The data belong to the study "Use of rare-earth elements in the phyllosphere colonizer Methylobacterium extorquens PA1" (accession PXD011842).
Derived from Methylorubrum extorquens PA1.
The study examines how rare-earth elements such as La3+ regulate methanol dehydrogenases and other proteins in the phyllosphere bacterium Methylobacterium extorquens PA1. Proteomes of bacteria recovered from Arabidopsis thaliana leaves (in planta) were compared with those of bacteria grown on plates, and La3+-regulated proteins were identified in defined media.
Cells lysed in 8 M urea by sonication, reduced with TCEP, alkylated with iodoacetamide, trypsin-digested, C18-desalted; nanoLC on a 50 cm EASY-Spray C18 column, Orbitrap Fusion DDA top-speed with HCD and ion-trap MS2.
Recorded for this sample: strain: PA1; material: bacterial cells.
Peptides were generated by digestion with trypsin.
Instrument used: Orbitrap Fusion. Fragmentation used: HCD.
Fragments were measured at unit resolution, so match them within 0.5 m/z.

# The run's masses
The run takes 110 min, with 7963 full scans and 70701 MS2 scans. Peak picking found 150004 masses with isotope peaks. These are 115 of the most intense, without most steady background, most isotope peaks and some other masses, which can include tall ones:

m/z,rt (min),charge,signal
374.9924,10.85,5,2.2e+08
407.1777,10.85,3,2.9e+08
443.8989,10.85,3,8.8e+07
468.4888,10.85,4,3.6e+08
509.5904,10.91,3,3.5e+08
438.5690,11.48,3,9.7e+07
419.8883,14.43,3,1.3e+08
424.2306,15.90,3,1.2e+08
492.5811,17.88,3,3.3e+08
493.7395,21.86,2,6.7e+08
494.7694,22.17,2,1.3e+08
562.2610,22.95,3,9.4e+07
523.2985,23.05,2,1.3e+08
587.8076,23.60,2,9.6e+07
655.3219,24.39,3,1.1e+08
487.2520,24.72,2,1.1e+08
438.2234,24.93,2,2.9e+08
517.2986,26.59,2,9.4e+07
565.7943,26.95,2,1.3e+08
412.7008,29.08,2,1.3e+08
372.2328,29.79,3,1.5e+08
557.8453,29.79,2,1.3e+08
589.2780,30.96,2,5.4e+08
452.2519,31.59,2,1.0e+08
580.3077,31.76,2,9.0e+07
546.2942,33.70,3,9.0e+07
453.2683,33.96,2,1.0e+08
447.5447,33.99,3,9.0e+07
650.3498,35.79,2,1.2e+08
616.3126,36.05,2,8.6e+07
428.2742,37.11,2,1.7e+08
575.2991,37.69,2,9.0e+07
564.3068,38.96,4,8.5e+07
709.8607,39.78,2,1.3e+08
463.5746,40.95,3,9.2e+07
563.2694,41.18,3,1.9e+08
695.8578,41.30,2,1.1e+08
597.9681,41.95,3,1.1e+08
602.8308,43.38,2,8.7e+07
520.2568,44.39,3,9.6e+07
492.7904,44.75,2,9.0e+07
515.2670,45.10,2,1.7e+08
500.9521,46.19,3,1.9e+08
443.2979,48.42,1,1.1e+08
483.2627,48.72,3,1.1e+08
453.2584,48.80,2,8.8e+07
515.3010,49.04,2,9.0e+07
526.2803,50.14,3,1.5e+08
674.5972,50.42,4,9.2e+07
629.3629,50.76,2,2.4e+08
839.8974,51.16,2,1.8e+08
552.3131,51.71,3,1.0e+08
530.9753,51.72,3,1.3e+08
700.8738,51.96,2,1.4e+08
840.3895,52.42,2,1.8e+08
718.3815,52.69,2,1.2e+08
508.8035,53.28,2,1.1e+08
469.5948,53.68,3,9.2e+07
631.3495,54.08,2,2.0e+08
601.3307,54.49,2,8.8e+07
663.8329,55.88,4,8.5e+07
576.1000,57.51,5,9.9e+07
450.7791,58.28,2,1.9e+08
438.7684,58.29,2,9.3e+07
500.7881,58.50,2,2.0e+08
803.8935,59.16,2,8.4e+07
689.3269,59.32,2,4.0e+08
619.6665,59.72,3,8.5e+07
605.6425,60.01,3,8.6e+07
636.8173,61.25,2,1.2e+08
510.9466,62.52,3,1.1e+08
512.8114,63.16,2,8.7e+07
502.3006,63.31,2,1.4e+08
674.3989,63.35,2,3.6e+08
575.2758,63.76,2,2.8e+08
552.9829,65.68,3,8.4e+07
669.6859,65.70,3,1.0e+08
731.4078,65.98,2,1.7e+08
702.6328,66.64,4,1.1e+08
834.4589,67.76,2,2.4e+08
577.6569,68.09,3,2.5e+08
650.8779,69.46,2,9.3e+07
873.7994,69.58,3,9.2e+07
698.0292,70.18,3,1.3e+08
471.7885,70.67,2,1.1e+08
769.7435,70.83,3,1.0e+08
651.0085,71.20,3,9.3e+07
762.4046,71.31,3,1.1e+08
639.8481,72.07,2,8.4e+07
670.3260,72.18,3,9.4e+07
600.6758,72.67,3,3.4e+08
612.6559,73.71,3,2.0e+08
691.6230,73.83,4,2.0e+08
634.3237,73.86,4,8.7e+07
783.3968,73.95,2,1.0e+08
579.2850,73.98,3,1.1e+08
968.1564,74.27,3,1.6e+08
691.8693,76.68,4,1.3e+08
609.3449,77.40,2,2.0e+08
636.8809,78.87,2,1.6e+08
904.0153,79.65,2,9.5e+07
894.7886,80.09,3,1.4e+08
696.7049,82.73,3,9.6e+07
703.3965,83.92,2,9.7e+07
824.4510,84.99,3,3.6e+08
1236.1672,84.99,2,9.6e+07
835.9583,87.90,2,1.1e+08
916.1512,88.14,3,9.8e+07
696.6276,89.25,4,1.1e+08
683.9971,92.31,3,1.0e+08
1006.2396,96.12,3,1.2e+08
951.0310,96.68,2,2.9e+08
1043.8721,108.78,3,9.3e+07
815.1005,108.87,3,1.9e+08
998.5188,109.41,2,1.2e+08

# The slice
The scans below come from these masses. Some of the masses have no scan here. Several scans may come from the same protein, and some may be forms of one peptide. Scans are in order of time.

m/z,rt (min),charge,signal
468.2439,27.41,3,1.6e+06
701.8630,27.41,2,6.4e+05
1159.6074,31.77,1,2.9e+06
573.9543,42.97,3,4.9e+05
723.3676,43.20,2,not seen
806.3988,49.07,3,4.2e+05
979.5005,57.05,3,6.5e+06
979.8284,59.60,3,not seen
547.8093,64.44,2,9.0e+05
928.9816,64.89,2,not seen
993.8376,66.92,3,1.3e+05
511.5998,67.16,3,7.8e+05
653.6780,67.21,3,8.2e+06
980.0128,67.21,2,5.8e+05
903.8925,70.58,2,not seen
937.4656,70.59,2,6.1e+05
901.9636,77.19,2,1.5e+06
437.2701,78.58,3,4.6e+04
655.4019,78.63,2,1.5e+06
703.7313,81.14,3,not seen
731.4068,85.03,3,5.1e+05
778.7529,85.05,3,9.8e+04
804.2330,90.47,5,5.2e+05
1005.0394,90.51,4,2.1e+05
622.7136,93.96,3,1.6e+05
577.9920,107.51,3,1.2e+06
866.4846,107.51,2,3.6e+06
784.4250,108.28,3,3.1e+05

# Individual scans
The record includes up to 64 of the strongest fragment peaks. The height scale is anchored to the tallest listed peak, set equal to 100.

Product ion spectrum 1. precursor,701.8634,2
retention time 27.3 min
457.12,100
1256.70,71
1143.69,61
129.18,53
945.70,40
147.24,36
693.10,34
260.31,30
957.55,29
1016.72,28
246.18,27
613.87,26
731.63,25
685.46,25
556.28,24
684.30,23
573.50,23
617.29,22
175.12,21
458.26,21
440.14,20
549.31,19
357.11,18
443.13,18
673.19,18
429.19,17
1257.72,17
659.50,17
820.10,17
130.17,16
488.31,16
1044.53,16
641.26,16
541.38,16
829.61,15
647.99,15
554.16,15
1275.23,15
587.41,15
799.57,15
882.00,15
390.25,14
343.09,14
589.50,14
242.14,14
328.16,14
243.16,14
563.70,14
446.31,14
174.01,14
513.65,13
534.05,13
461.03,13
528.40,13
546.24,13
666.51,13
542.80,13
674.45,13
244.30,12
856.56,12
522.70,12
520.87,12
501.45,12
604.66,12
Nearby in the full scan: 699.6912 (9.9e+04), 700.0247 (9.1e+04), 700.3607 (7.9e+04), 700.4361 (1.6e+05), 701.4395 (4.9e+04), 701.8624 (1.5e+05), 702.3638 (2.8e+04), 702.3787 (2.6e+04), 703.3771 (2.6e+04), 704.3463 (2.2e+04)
Peaks accounted for: 129.18 b2; 147.24 y1; 260.31 y2; 446.31 y4; 458.26 b5; 573.50 y10(2+); 666.51 y12(2+); 693.10 p-H2O(2+); 731.63 y6; 945.70 y8; 957.55 b9; 1016.72 y9; 1044.53 b10; 1143.69 b11; 1256.70 b12
Sequences that fit:
  AGEEAVDRESVLK	0.99
Source protein: LON peptidase substrate-binding domain-containing protein (BK022_18675, A0A1S1P367, Methylorubrum extorquens)

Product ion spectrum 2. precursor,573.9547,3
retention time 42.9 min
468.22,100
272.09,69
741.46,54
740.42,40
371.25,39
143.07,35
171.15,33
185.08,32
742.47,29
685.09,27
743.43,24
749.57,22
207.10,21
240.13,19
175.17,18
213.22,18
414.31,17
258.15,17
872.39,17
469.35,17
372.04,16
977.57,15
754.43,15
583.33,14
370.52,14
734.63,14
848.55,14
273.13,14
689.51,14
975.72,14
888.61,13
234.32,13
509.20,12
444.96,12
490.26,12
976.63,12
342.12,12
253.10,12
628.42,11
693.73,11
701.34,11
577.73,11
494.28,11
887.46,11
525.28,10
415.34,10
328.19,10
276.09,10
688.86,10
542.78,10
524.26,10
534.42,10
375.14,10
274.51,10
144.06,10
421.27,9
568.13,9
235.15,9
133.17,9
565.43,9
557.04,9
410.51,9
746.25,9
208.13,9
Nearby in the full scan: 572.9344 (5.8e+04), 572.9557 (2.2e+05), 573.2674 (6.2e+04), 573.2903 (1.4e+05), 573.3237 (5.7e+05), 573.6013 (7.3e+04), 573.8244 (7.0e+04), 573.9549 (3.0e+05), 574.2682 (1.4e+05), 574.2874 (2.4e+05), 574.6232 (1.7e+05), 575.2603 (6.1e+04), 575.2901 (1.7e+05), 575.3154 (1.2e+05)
Peaks accounted for: 175.17 y1; 185.08 a2; 213.22 b2; 272.09 y2; 371.25 y3; 375.14 b8(2+); 468.22 y4; 469.35 y4 M+1; 494.28 a5; 542.78 y9(2+); 568.13 p-H2O(3+); 583.33 y5; 754.43 y14(2+); 848.55 b9; 872.39 y7; 977.57 b10
Sequences that fit:
  IVGDHGGIVEC(+57.02)DPVPR	0.99
Source protein: histidine kinase (KEC54_15790, A0AAX3W9I7, Methylorubrum extorquens)

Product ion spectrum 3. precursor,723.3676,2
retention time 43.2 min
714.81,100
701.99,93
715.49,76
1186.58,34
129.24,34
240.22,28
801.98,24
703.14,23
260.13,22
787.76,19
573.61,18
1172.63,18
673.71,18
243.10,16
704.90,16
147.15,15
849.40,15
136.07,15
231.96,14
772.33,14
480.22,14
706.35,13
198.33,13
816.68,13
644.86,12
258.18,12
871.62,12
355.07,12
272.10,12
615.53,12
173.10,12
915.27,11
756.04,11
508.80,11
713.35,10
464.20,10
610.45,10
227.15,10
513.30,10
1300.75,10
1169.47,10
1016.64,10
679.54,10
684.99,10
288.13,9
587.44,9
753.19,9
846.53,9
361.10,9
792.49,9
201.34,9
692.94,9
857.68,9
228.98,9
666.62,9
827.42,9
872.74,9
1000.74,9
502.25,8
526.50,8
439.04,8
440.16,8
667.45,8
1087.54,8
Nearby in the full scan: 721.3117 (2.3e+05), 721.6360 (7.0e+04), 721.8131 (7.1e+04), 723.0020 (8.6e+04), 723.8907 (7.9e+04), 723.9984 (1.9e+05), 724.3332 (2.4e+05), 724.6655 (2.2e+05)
Against scan 1, the neutral mass is about 43.01 Da heavier. The peaks in common include scan 1's y1, y2, y9, y10(2+) and y12(2+). Shifted by that mass: scan 1's b10 to 1087.54, b11 to 1186.58.
Peaks accounted for: 129.24 y1-H2O; 147.15 y1; 260.13 y2; 508.80 y9(2+); 573.61 y10(2+); 666.62 y12(2+); 714.81 p-H2O(2+); 846.53 y7; 871.62 b8; 872.74 b8 M+1; 1016.64 y9; 1087.54 b10; 1169.47 b11-NH3; 1186.58 b11
Sequences that fit:
  (+43.01)-AGEEAVDRESVLK	0.75
Source protein: LON peptidase substrate-binding domain-containing protein (BK022_18675, A0A1S1P367, Methylorubrum extorquens), if the peptide is right

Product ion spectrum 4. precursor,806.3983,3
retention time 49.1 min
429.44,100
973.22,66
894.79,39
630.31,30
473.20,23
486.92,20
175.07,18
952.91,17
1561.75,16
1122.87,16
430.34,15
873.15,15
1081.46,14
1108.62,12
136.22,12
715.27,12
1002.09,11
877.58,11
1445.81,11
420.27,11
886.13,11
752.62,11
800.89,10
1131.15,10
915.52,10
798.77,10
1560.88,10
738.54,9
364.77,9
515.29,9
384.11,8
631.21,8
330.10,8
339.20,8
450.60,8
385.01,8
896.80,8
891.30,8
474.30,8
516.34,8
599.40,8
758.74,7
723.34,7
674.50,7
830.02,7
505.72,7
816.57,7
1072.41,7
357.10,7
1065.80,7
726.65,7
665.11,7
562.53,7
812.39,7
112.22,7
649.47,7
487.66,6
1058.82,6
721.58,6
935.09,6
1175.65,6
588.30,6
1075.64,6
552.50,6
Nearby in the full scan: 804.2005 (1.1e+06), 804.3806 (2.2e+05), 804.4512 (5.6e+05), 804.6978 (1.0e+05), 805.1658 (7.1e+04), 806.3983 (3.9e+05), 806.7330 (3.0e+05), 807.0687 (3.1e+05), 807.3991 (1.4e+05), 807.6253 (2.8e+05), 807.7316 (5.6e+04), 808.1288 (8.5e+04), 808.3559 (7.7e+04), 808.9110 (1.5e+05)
Peaks accounted for: 136.22 Y immonium; 175.07 y1; 429.44 y7(2+); 473.20 y4; 474.30 y4 M+1; 486.92 y8(2+) or y13-H2O(3+); 515.29 b4; 588.30 y5; 630.31 b5 or b11(2+); 723.34 b13(2+); 738.54 y13(2+); 812.39 b7-NH3; 894.79 y16(2+); 915.52 b16(2+); 973.22 b17(2+); 1065.80 b19(2+); 1445.81 b13; 1560.88 b14
Sequences that fit:
  TRQEDQALGPYADDLRDQGIR	0.99
Source protein: DUF883 family protein (KEC54_08950, A0AAX3WJ93, Methylorubrum extorquens)

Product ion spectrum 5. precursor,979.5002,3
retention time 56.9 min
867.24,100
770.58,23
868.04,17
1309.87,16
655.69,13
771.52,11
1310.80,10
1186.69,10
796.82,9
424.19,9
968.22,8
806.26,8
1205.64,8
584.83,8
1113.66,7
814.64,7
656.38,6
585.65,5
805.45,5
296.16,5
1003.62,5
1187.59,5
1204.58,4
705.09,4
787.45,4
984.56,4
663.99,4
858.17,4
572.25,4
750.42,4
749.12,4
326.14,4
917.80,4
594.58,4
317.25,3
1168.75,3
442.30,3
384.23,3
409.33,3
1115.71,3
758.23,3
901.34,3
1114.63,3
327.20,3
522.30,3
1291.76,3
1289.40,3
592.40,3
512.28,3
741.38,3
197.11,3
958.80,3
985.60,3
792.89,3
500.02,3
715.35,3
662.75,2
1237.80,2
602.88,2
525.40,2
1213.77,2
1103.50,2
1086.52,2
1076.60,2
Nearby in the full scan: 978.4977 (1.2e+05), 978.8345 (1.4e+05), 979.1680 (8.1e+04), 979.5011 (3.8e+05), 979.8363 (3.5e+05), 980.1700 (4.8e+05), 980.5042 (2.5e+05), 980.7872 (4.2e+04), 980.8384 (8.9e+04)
Peaks accounted for: 317.25 y3; 655.69 y12(2+); 656.38 y6-NH3; 750.42 b15(2+); 814.64 b17(2+); 867.24 y17(2+); 917.80 y18(2+); 968.22 y19(2+) or b20-H2O(2+); 1103.50 b11; 1113.66 y10; 1114.63 y10 M+1; 1186.69 b12-H2O; 1204.58 b12; 1291.76 y12-H2O; 1309.87 y12
Sequences that fit:
  SQGPNHQGPVTTPPTGAPVETLPENIAAR	0.90
Source protein: DUF883 family protein (KEC54_08950, A0AAX3WJ93, Methylorubrum extorquens)

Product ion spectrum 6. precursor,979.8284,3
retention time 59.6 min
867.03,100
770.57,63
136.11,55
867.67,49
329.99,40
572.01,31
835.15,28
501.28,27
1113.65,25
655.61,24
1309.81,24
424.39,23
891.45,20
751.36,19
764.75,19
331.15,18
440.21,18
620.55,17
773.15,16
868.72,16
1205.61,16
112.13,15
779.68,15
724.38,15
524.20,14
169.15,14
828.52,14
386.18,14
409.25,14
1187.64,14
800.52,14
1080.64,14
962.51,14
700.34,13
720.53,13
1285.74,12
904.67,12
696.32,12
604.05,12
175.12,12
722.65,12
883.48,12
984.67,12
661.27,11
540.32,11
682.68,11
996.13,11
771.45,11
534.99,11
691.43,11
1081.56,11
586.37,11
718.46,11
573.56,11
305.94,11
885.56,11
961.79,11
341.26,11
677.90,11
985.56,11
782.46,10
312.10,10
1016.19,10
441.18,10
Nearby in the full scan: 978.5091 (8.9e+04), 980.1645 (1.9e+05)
Against scan 5, this peptide measures about 0.98 Da heavier. The peaks in common include that scan's y10, y12 and y17(2+).
Peaks accounted for: 175.12 y1; 700.34 b14(2+); 770.57 y7; 771.45 y7 M+1; 779.68 b16(2+); 867.03 y17(2+); 883.48 y8; 984.67 y9; 1113.65 y10; 1187.64 b12-H2O; 1205.61 b12; 1285.74 b13-NH3; 1309.81 y12
Sequences that fit:
  SQGPN(+0.98)HQGPVTTPPTGAPVETLPENIAAR	0.50
  SQ(+0.98)GPNHQGPVTTPPTGAPVETLPENIAAR	0.25
  SQGPNHQ(+0.98)GPVTTPPTGAPVETLPENIAAR	0.10
The doubt is over which residue is modified.
Source protein: DUF883 family protein (KEC54_08950, A0AAX3WJ93, Methylorubrum extorquens)

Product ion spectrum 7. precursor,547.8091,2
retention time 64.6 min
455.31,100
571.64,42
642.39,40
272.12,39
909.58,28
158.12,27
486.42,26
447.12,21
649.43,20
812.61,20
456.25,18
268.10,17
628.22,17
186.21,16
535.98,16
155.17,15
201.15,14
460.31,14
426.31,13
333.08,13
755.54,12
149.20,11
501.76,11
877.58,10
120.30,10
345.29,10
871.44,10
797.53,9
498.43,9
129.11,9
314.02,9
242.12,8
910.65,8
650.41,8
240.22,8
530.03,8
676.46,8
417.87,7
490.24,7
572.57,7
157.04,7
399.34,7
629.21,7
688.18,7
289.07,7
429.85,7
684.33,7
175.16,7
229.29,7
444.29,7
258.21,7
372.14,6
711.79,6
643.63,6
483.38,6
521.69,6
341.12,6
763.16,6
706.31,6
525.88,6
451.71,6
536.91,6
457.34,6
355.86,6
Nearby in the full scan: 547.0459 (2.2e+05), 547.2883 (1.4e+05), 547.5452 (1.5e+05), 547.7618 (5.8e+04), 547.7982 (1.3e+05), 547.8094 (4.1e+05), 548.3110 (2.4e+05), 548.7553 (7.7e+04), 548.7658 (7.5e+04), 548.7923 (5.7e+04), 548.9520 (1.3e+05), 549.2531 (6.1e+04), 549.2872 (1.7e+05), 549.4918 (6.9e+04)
Peaks accounted for: 158.12 a2 or y1-NH3; 175.16 y1; 186.21 b2; 272.12 y2; 455.31 y8(2+); 642.39 y5; 755.54 y6; 812.61 y7; 909.58 y8; 910.65 y8 M+1
Sequences that fit:
  NAPGLWALPR	0.99
Source protein: Bifunctional NAD(P)H-hydrate repair enzyme (nnrE, A0AAX3WP31, Methylorubrum extorquens)

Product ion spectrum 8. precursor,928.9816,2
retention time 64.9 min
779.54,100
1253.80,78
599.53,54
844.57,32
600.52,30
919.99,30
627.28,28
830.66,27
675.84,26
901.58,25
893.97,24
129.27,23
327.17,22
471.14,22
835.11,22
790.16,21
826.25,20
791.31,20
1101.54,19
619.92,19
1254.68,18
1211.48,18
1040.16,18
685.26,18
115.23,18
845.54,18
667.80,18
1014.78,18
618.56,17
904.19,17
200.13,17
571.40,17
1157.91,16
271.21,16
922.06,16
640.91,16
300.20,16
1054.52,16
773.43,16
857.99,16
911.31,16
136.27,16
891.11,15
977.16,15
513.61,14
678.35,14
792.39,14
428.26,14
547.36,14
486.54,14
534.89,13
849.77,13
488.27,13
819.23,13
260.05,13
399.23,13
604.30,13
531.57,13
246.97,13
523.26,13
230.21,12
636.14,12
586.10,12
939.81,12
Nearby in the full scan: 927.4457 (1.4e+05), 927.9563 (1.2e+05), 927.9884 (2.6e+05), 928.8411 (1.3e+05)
Peaks accounted for: nothing assigned
Sequences that fit: not identified

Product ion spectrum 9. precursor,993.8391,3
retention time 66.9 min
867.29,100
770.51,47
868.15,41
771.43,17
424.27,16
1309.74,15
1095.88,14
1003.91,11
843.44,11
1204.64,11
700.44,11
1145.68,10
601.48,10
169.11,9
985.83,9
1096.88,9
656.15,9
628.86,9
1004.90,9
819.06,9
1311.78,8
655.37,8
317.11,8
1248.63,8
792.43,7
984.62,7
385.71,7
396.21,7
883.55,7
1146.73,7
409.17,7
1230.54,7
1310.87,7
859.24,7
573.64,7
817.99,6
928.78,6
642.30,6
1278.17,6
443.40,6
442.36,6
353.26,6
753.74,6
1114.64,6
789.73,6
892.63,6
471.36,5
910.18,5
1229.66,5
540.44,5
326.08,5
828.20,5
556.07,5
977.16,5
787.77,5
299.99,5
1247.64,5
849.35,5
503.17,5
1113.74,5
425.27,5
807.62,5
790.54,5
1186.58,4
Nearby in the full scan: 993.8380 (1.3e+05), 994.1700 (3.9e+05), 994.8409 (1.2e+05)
Peaks accounted for: nothing assigned
Sequences that fit: no confident match

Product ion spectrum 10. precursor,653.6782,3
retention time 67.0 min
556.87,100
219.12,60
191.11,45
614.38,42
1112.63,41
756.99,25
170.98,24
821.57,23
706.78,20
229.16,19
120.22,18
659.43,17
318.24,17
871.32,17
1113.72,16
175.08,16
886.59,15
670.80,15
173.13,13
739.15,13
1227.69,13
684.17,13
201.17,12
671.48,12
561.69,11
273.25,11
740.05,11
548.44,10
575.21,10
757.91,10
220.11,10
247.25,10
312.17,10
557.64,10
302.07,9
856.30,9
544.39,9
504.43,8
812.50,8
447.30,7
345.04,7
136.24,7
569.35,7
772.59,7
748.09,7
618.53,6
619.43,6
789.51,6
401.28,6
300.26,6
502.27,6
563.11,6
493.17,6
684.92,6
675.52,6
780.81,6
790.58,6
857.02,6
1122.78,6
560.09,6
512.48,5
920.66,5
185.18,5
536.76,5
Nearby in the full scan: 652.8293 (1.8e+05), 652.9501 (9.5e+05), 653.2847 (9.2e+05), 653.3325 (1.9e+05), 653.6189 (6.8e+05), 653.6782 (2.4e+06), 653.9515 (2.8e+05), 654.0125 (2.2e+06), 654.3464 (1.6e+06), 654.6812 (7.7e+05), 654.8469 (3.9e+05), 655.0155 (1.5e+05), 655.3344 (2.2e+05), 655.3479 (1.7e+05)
Peaks accounted for: 120.22 F immonium; 175.08 y1; 191.11 a2; 201.17 b2-H2O; 219.12 b2; 300.26 b3-H2O; 318.24 b3; 447.30 b4; 544.39 y5; 556.87 y10(2+); 614.38 y11(2+); 659.43 y6; 670.80 y12(2+); 706.78 y13(2+); 748.09 y14-H2O(2+); 756.99 y14(2+); 772.59 y7; 812.50 y15-H2O(2+); 821.57 y15(2+); 871.32 y16(2+); 886.59 y8; 1112.63 y10; 1113.72 y10 M+1; 1227.69 y11
Sequences that fit:
  AFVETALDPENLDAAVKR	0.99
Source protein: DUF883 family protein (KEC54_08950, A0AAX3WJ93, Methylorubrum extorquens)

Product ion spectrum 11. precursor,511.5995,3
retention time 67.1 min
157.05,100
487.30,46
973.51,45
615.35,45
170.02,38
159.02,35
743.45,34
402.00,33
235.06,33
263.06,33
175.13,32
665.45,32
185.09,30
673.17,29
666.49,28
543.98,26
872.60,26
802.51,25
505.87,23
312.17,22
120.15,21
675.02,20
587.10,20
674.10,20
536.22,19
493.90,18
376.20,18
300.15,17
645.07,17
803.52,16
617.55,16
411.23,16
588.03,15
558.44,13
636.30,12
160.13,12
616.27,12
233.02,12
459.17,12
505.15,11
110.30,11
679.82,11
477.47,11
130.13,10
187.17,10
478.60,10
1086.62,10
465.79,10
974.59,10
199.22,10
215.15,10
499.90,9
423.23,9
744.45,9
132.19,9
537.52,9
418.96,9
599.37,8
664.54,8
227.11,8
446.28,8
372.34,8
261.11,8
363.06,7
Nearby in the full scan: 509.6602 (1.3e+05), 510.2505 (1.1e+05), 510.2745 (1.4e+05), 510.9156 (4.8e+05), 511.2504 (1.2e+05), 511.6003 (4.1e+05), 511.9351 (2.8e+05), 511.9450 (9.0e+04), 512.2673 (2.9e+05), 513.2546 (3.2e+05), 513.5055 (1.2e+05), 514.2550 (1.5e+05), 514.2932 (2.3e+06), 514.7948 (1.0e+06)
Peaks accounted for: 120.15 F immonium; 157.05 a2 or y1-H2O; 175.13 y1; 185.09 b2; 300.15 b3; 312.17 y2; 372.34 y6(2+); 411.23 y3; 487.30 y8(2+); 505.87 p-H2O(3+); 543.98 y9(2+); 558.44 y4; 615.35 y5; 616.27 y5 M+1; 617.55 y10(2+); 675.02 y11(2+); 679.82 b12(2+); 743.45 y6; 744.45 y6 M+1; 872.60 y7; 973.51 y8; 974.59 y8 M+1; 1086.62 y9
Sequences that fit:
  ALDFLTEQGFVHR	0.99
Source protein: Transcriptional repressor (KEC54_05975, A0AAX3WKL7, Methylorubrum extorquens)

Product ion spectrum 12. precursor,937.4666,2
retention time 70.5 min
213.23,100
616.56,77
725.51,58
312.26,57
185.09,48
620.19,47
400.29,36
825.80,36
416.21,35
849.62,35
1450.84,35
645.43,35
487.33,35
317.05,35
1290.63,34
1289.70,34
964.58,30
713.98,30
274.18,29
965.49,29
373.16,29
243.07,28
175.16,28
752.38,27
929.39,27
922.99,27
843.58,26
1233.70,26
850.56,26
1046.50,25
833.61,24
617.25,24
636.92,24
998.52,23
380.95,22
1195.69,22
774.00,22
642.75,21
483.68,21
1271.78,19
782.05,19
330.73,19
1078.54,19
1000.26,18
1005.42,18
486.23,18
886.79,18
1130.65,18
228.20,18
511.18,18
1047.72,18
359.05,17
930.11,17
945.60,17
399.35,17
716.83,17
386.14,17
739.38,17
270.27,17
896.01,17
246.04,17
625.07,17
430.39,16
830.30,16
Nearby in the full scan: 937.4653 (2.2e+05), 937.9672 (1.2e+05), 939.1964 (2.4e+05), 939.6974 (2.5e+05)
Peaks accounted for: 175.16 y1; 185.09 a2; 213.23 b2; 228.20 y2-H2O; 246.04 y2; 312.26 b3; 317.05 y3; 399.35 y4-NH3; 416.21 y4; 620.19 y6; 645.43 y14(2+); 725.51 y15(2+); 739.38 b7; 782.05 y16(2+); 849.62 y9; 964.58 y10; 1078.54 y11; 1289.70 y14; 1290.63 y14 M+1
Sequences that fit:
  VLVLC(+57.02)GPGNN(+0.98)GGDGFVAAR	0.95
Source protein: a variant or close relative of Bifunctional NAD(P)H-hydrate repair enzyme (nnrE, A0AAX3WP31, Methylorubrum extorquens)

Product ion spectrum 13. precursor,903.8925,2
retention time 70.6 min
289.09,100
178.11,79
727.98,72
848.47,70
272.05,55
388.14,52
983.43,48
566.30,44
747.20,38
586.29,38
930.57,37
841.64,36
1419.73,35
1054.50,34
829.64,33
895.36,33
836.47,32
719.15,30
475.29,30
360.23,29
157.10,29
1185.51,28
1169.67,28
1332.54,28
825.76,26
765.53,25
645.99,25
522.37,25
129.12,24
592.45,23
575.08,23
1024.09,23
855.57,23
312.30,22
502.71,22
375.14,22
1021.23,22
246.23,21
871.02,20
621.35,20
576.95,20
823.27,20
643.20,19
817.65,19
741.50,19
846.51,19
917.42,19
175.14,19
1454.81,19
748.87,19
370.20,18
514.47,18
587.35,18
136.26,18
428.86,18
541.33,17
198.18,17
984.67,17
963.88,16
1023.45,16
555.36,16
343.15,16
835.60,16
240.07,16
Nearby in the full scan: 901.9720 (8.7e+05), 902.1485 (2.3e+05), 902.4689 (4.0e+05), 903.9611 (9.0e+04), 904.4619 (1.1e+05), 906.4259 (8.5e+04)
Peaks accounted for: 157.10 y1-H2O; 175.14 y1; 246.23 y2; 272.05 b2-NH3; 289.09 b2; 360.23 a3; 370.20 b3-H2O; 375.14 y3; 388.14 b3; 475.29 b4; 522.37 y4; 621.35 b5-NH3; 836.47 y7; 895.36 p-H2O(2+); 983.43 y8; 1054.50 y9; 1169.67 y10; 1332.54 y11; 1419.73 y12
Sequences that fit:
  C(+57.02)QVSYDAFAQDFEAR	0.99
Source protein: LON peptidase substrate-binding domain-containing protein (BK022_18675, A0A1S1P367, Methylorubrum extorquens)

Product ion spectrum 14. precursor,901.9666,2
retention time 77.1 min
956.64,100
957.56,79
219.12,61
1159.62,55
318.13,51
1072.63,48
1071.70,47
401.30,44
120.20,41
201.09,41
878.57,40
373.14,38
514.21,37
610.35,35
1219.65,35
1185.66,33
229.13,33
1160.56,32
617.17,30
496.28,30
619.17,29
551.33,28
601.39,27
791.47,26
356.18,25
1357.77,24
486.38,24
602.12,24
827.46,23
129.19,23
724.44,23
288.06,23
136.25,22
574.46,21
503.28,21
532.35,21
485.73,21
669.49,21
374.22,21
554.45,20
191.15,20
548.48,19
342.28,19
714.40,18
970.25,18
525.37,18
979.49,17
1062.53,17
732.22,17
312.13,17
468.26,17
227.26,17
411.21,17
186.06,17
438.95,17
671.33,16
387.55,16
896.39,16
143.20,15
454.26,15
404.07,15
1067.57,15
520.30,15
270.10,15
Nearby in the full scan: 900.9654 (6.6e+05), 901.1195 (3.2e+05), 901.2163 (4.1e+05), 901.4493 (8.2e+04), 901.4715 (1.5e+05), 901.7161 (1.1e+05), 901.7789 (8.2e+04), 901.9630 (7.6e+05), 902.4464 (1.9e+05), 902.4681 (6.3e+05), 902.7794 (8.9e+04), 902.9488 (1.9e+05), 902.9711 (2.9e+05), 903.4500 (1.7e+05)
Relative to scan 10, the neutral mass is about 156.09 Da lighter. Recurring here: scan 10's b2 and b3. Shifted by that mass: that scan's y6 to 503.28 (y5 here), y10 to 956.64 (y9 here), y11 to 1071.70 (y10 here).
Peaks accounted for: 120.20 F immonium; 129.19 y1-H2O; 191.15 a2; 201.09 b2-H2O; 219.12 b2; 318.13 b3; 503.28 y5; 520.30 a5; 548.48 b5; 601.39 b6-H2O; 619.17 b6; 714.40 b7-H2O; 732.22 b7; 956.64 y9; 1071.70 y10
Sequences that fit:
  AFVETALDPENLDAAVK	0.90
Source protein: DUF883 family protein (KEC54_08950, A0AAX3WJ93, Methylorubrum extorquens)

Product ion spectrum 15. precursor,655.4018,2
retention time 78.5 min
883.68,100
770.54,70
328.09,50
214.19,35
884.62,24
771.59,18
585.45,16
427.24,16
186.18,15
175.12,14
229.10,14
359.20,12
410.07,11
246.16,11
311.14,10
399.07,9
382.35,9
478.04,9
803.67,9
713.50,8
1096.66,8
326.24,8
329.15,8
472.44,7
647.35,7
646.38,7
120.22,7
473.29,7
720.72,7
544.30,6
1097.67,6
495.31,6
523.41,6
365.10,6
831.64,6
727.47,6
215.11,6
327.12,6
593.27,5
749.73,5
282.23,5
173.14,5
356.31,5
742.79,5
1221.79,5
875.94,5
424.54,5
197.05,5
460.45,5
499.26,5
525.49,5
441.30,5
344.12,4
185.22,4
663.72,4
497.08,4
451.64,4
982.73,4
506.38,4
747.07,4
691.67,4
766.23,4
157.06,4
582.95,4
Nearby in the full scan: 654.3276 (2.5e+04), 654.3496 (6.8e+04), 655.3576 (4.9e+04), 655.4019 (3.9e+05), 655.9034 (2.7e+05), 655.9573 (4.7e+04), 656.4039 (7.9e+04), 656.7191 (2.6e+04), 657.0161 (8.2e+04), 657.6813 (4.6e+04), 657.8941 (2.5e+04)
Peaks accounted for: 157.06 y1-H2O; 175.12 y1; 186.18 a2; 197.05 b2-NH3; 214.19 b2; 229.10 y2-NH3; 246.16 y2; 311.14 b3-NH3; 328.09 b3; 359.20 y3; 410.07 b4-NH3; 427.24 b4; 472.44 y4; 523.41 b5-NH3; 585.45 y5; 646.38 p-H2O(2+); 713.50 y6; 770.54 y7; 771.59 y7 M+1; 883.68 y8; 884.62 y8 M+1; 982.73 y9; 1096.66 y10; 1097.67 y10 M+1
Sequences that fit:
  VNNVLGQILLAR	0.99
Source protein: Tryptophan synthase beta chain (trpB, B7L1H4, Methylorubrum extorquens)

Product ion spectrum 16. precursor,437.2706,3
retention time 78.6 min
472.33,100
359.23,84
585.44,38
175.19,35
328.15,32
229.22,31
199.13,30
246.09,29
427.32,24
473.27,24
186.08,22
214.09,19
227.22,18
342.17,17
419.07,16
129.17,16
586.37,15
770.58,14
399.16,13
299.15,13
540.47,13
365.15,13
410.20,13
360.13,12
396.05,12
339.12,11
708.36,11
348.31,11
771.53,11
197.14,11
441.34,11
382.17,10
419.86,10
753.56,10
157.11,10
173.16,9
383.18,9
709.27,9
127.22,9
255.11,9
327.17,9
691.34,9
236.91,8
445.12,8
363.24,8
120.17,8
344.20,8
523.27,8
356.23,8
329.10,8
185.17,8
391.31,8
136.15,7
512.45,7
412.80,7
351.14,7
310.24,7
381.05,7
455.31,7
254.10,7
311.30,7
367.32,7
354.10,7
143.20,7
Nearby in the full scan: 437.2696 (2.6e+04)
The same neutral mass as scan 15, at another charge and at about the same time. Recurring here: that scan's b3, b4, y1, y2, y3, y4, y5 and y7.
Peaks accounted for: 157.11 y1-H2O; 175.19 y1; 186.08 a2; 197.14 b2-NH3; 214.09 b2; 229.22 y2-NH3; 236.91 y4(2+); 246.09 y2; 299.15 b6(2+); 310.24 b3-H2O; 328.15 b3; 359.23 y3; 360.13 y3 M+1; 363.24 b7(2+); 410.20 b4-NH3; 427.32 b4; 455.31 y4-NH3; 472.33 y4; 473.27 y4 M+1; 523.27 b5-NH3; 585.44 y5; 586.37 y5 M+1; 770.58 y7
Sequences that fit:
  VNNVLGQILLAR	0.99
Source protein: Tryptophan synthase beta chain (trpB, B7L1H4, Methylorubrum extorquens)

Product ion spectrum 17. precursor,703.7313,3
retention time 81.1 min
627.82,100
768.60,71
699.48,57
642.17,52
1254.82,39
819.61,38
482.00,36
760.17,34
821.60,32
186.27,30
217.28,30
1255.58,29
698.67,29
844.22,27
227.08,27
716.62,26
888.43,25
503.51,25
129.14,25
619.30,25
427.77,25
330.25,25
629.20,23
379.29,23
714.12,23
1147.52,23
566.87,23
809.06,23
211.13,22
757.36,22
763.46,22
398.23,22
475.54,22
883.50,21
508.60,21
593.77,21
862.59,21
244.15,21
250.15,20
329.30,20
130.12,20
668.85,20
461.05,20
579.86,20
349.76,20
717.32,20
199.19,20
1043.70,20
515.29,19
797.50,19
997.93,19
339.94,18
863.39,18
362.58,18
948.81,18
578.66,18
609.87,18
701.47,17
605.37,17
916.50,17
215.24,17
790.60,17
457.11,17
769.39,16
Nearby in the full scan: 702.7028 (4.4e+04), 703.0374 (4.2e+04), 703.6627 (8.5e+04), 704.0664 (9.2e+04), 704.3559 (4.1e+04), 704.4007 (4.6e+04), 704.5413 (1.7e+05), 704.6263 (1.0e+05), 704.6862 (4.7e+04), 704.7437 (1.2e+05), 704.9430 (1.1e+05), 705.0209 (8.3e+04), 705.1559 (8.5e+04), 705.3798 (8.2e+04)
Peaks accounted for: 129.14 y1-H2O; 217.28 a2; 227.08 b2-H2O or y2-NH3; 244.15 y2; 379.29 y6(2+); 461.05 b4; 566.87 b11-H2O(2+); 627.82 y11(2+); 716.62 b14-H2O(2+); 757.36 y6; 768.60 y14(2+); 1254.82 y11
Sequences that fit:
  MLDTLPLAPPTTTPLFRPK	0.65
Source protein: Cytochrome P450 (BK022_00565, A0A1S1P5J9, Methylorubrum extorquens), if the peptide is right

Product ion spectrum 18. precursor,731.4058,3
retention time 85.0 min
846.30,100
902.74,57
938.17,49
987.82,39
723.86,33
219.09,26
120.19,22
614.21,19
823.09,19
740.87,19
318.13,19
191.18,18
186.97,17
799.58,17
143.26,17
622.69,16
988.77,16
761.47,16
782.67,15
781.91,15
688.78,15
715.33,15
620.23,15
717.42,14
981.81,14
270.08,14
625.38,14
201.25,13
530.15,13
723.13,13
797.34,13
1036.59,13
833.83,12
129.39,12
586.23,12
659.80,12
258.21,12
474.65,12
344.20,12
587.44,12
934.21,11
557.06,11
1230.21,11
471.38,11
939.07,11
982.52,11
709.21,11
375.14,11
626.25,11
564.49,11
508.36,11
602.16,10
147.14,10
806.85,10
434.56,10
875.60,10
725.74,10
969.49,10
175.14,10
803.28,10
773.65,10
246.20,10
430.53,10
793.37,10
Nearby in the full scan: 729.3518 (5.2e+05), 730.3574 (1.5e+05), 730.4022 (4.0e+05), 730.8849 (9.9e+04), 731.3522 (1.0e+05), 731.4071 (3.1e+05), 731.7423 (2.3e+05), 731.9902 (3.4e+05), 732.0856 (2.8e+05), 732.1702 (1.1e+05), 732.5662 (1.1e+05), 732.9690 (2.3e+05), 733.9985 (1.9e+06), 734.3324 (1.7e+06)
Peaks accounted for: 175.14 y1; 191.18 a2; 201.25 b2-H2O; 219.09 b2; 318.13 b3; 725.74 p-H2O(3+); 761.47 b8; 781.91 y14(2+); 846.30 y16(2+); 902.74 y17(2+); 938.17 y18(2+); 981.81 y9; 987.82 y19(2+)
Sequences that fit:
  SMVALGAMLAHEIKNPLAGIR	0.99
Source protein: histidine kinase (KEC54_15790, A0AAX3W9I7, Methylorubrum extorquens)

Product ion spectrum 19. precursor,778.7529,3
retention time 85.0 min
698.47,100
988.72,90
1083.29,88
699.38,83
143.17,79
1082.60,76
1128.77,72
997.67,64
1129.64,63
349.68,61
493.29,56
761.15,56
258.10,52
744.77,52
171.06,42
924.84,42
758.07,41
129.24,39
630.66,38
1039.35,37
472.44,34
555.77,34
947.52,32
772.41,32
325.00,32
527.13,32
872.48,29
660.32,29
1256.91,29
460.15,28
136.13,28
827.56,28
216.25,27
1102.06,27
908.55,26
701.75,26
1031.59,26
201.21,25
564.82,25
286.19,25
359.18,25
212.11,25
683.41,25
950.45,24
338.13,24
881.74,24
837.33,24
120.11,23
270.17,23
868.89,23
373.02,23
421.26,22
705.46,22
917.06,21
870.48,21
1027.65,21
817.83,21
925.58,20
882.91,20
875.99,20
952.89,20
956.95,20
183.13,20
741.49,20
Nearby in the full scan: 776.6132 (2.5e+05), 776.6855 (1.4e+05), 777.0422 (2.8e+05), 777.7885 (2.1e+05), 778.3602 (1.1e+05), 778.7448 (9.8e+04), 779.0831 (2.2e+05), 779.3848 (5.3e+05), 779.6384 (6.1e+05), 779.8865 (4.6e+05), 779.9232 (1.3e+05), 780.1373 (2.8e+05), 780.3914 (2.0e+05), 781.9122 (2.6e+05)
Peaks accounted for: 120.11 F immonium; 136.13 Y immonium; 143.17 a2; 171.06 b2; 258.10 b3; 359.18 b4 or y3; 472.44 y4; 564.82 y10(2+); 698.47 y6; 924.84 y16(2+); 988.72 y18(2+) or b19(2+); 1031.59 y9; 1039.35 y19(2+); 1082.60 y20(2+); 1128.77 y10; 1129.64 y10 M+1; 1256.91 y11
Sequences that fit:
  GLSTGADDYVVKPFSVPELLAR	0.90
Source protein: Phosphate regulon transcriptional regulatory protein PhoB (BK022_04650, A0A1S1P3K3, Methylorubrum extorquens)

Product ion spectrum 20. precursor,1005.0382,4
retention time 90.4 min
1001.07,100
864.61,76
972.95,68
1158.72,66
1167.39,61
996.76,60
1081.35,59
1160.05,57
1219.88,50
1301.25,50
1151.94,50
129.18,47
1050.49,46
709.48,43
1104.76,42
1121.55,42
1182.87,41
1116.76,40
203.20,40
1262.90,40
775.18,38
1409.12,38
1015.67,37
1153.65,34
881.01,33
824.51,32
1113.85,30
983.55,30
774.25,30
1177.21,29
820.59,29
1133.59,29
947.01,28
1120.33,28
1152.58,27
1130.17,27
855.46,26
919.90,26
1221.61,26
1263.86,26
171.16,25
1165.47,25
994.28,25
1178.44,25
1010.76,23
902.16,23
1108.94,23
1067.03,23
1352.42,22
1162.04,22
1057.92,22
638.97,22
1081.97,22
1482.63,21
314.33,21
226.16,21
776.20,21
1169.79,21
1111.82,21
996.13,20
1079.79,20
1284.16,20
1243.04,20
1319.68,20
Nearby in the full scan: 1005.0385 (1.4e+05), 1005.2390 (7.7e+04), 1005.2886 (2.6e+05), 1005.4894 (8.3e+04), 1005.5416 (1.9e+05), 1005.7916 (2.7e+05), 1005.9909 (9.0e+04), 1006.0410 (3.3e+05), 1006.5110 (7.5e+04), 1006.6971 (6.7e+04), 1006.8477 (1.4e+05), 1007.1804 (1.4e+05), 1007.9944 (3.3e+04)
Peaks accounted for: 203.20 a2; 709.48 b13(2+); 775.18 b14(2+); 824.51 b15(2+); 881.01 b16(2+); 902.16 b25(3+); 994.28 y27(3+) or b18(2+); 1015.67 y19(2+); 1067.03 b20(2+); 1104.76 y10; 1120.33 y21-H2O(2+) or y31-H2O(3+); 1151.94 b32(3+); 1158.72 y32(3+); 1167.39 b11; 1219.88 b34(3+); 1221.61 b23-H2O(2+); 1352.42 b25(2+); 1409.12 b26(2+)
Sequences that fit:
  VMELAPTKPAEHLMVLNLSGRGDKDIPQVAQIFGQTL	0.90
Source protein: Tryptophan synthase beta chain (trpB, B7L1H4, Methylorubrum extorquens)

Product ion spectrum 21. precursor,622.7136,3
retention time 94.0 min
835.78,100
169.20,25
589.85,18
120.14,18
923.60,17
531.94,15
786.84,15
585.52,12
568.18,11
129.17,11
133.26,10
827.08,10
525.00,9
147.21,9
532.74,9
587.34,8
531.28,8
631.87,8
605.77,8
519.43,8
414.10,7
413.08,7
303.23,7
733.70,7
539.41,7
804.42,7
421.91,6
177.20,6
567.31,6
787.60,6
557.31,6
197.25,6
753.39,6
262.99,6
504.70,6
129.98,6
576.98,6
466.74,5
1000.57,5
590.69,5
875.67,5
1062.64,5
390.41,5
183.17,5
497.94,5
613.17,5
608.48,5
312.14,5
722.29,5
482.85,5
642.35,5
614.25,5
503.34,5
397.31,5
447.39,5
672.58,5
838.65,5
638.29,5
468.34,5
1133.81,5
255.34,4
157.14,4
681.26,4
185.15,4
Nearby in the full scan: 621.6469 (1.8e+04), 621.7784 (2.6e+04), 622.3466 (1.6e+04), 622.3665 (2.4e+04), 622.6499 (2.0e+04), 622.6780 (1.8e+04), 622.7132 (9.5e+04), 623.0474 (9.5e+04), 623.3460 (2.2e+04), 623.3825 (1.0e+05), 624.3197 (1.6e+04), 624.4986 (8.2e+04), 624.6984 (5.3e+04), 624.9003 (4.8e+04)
Peaks accounted for: 120.14 F immonium; 129.17 y1-H2O; 147.21 y1; 169.20 a2; 197.25 b2; 587.34 b6-H2O; 589.85 y16(3+); 733.70 b7; 835.78 y15(2+); 923.60 y8; 1133.81 y10
Sequences that fit:
  VPPPLTQPLGLFAFLKK	0.99
Source protein: Cytochrome P450 (BK022_00565, A0A1S1P5J9, Methylorubrum extorquens)

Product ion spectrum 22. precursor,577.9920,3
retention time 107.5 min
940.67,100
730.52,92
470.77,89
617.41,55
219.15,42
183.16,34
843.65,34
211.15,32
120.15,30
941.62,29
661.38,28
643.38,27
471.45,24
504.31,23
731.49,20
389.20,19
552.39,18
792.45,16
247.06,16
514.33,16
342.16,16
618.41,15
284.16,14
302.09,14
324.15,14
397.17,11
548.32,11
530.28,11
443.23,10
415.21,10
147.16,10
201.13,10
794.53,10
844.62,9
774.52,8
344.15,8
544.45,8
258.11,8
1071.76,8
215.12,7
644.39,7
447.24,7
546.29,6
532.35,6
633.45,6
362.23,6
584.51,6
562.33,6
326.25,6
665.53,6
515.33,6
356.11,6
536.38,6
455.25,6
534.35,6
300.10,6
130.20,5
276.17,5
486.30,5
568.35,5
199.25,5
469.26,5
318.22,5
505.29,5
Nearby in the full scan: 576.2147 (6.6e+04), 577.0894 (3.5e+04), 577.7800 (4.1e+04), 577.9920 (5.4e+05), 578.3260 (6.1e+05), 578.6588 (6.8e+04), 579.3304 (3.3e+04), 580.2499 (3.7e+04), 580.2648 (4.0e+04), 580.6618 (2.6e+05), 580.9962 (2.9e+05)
Peaks accounted for: 120.15 F immonium; 147.16 y1; 219.15 a2; 247.06 b2; 258.11 y2-H2O; 276.17 y2; 318.22 b3; 389.20 y3; 397.17 b7(2+); 447.24 b4; 470.77 y8(2+); 486.30 y4-H2O; 504.31 y4; 505.29 y4 M+1; 530.28 b5-H2O; 536.38 y9(2+); 548.32 b5; 617.41 y5; 618.41 y5 M+1; 633.45 a6; 643.38 y11(2+) or b6-H2O; 661.38 b6; 730.52 y6; 731.49 y6 M+1; 792.45 b7; 843.65 y7; 844.62 y7 M+1; 940.67 y8; 941.62 y8 M+1; 1071.76 y9
Sequences that fit:
  FVAETLMPLILDLEK	0.99
Source protein: Tryptophan synthase beta chain (trpB, B7L1H4, Methylorubrum extorquens)

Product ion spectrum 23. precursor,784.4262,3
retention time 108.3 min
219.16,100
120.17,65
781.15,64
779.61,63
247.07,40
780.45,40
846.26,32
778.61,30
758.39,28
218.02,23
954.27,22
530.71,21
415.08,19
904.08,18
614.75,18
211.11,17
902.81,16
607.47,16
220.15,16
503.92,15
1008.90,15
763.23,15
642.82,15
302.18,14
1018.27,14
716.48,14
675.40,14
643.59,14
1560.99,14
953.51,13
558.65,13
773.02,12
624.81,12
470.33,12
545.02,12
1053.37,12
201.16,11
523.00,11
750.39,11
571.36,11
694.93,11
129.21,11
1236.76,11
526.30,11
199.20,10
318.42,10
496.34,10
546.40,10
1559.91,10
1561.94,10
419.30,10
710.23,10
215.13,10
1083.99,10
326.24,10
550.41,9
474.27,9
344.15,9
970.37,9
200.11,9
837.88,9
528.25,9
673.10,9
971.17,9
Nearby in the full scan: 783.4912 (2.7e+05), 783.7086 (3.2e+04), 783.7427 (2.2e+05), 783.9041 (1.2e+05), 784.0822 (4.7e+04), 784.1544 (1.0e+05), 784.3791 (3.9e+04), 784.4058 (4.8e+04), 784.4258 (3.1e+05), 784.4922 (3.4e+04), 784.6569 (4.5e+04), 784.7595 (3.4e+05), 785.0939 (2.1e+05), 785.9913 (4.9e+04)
Relative to scan 22, this peptide measures about 619.30 Da heavier. Shared peaks include scan 22's b2. Moved by the same mass, divided by the ion's charge: that scan's y5 to 1236.76 (y11 here), y8 to 1559.91 (y14 here), y9(2+) to 846.26 (y15(2+) here).
Peaks accounted for: 120.17 F immonium; 201.16 y2-NH3; 218.02 y2; 219.16 a2; 247.07 b2; 614.75 b11(2+); 675.40 y12(2+); 778.61 p-H2O(3+); 846.26 y15(2+); 902.81 y16(2+); 953.51 y17(2+); 1053.37 y19(2+); 1236.76 y11; 1559.91 y14
Sequences that fit:
  FVAETLMPLILDLEKAYADAK	0.99
Source protein: Tryptophan synthase beta chain (trpB, B7L1H4, Methylorubrum extorquens)

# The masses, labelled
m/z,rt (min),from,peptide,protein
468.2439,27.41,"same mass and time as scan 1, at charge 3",AGEEAVDRESVLK,LON peptidase substrate-binding domain-containing protein (A0A1S1P367)
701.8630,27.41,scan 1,AGEEAVDRESVLK,LON peptidase substrate-binding domain-containing protein (A0A1S1P367)
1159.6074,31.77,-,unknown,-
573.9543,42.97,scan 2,IVGDHGGIVEC(+57.02)DPVPR,histidine kinase (A0AAX3W9I7)
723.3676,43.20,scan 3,(+43.01)-AGEEAVDRESVLK (uncertain),"LON peptidase substrate-binding domain-containing protein (A0A1S1P367), if the peptide is right"
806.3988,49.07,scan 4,TRQEDQALGPYADDLRDQGIR,DUF883 family protein (A0AAX3WJ93)
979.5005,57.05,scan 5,SQGPNHQGPVTTPPTGAPVETLPENIAAR,DUF883 family protein (A0AAX3WJ93)
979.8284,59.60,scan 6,SQGPN(+0.98)HQGPVTTPPTGAPVETLPENIAAR (site uncertain),DUF883 family protein (A0AAX3WJ93)
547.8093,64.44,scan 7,NAPGLWALPR,nnrE
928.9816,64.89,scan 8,unknown,-
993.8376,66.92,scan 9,unknown,-
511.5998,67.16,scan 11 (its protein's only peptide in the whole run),ALDFLTEQGFVHR,Transcriptional repressor (A0AAX3WKL7) (rests on one peptide)
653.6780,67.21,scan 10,AFVETALDPENLDAAVKR,DUF883 family protein (A0AAX3WJ93)
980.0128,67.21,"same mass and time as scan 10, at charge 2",AFVETALDPENLDAAVKR,DUF883 family protein (A0AAX3WJ93)
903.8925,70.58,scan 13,C(+57.02)QVSYDAFAQDFEAR,LON peptidase substrate-binding domain-containing protein (A0A1S1P367)
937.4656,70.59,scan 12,VLVLC(+57.02)GPGNN(+0.98)GGDGFVAAR,a variant or close relative of nnrE
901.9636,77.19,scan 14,AFVETALDPENLDAAVK,DUF883 family protein (A0AAX3WJ93)
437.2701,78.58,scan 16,VNNVLGQILLAR,trpB
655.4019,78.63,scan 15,VNNVLGQILLAR,trpB
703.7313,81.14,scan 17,MLDTLPLAPPTTTPLFRPK (uncertain),"Cytochrome P450 (A0A1S1P5J9), if the peptide is right"
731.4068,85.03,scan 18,SMVALGAMLAHEIKNPLAGIR,histidine kinase (A0AAX3W9I7)
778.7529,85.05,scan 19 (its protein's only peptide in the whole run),GLSTGADDYVVKPFSVPELLAR,Phosphate regulon transcriptional regulatory protein PhoB (A0A1S1P3K3) (rests on one peptide)
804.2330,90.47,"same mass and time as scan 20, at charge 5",VMELAPTKPAEHLMVLNLSGRGDKDIPQVAQIFGQTL,trpB
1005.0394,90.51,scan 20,VMELAPTKPAEHLMVLNLSGRGDKDIPQVAQIFGQTL,trpB
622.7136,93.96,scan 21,VPPPLTQPLGLFAFLKK,Cytochrome P450 (A0A1S1P5J9)
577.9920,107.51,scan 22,FVAETLMPLILDLEK,trpB
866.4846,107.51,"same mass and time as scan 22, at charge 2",FVAETLMPLILDLEK,trpB
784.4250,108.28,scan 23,FVAETLMPLILDLEKAYADAK,trpB

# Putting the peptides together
- Scans 1 and 13: 2 peptides of LON peptidase substrate-binding domain-containing protein (BK022_18675, A0A1S1P367, Methylorubrum extorquens). These scans cover residues 119-146 of its 222 residues. Scan 3 may belong here too.
- Scans 2 and 18: 2 peptides of histidine kinase (KEC54_15790, A0AAX3W9I7, Methylorubrum extorquens). These scans cover residues 139-159 and 339-354 of its 377 residues.
- Scans 4, 5, 6, 10 and 14: 4 peptides of DUF883 family protein (KEC54_08950, A0AAX3WJ93, Methylorubrum extorquens). These scans cover residues 2-30, 185-205 and 216-233 of its 282 residues.
- Scans 7 and 12: 2 peptides of Bifunctional NAD(P)H-hydrate repair enzyme (nnrE, A0AAX3WP31, Methylorubrum extorquens) or of its close relatives.
- Scans 15, 16, 20, 22 and 23: 4 peptides of Tryptophan synthase beta chain (trpB, B7L1H4, Methylorubrum extorquens). These scans cover residues 27-47, 107-118 and 377-413 of its 413 residues.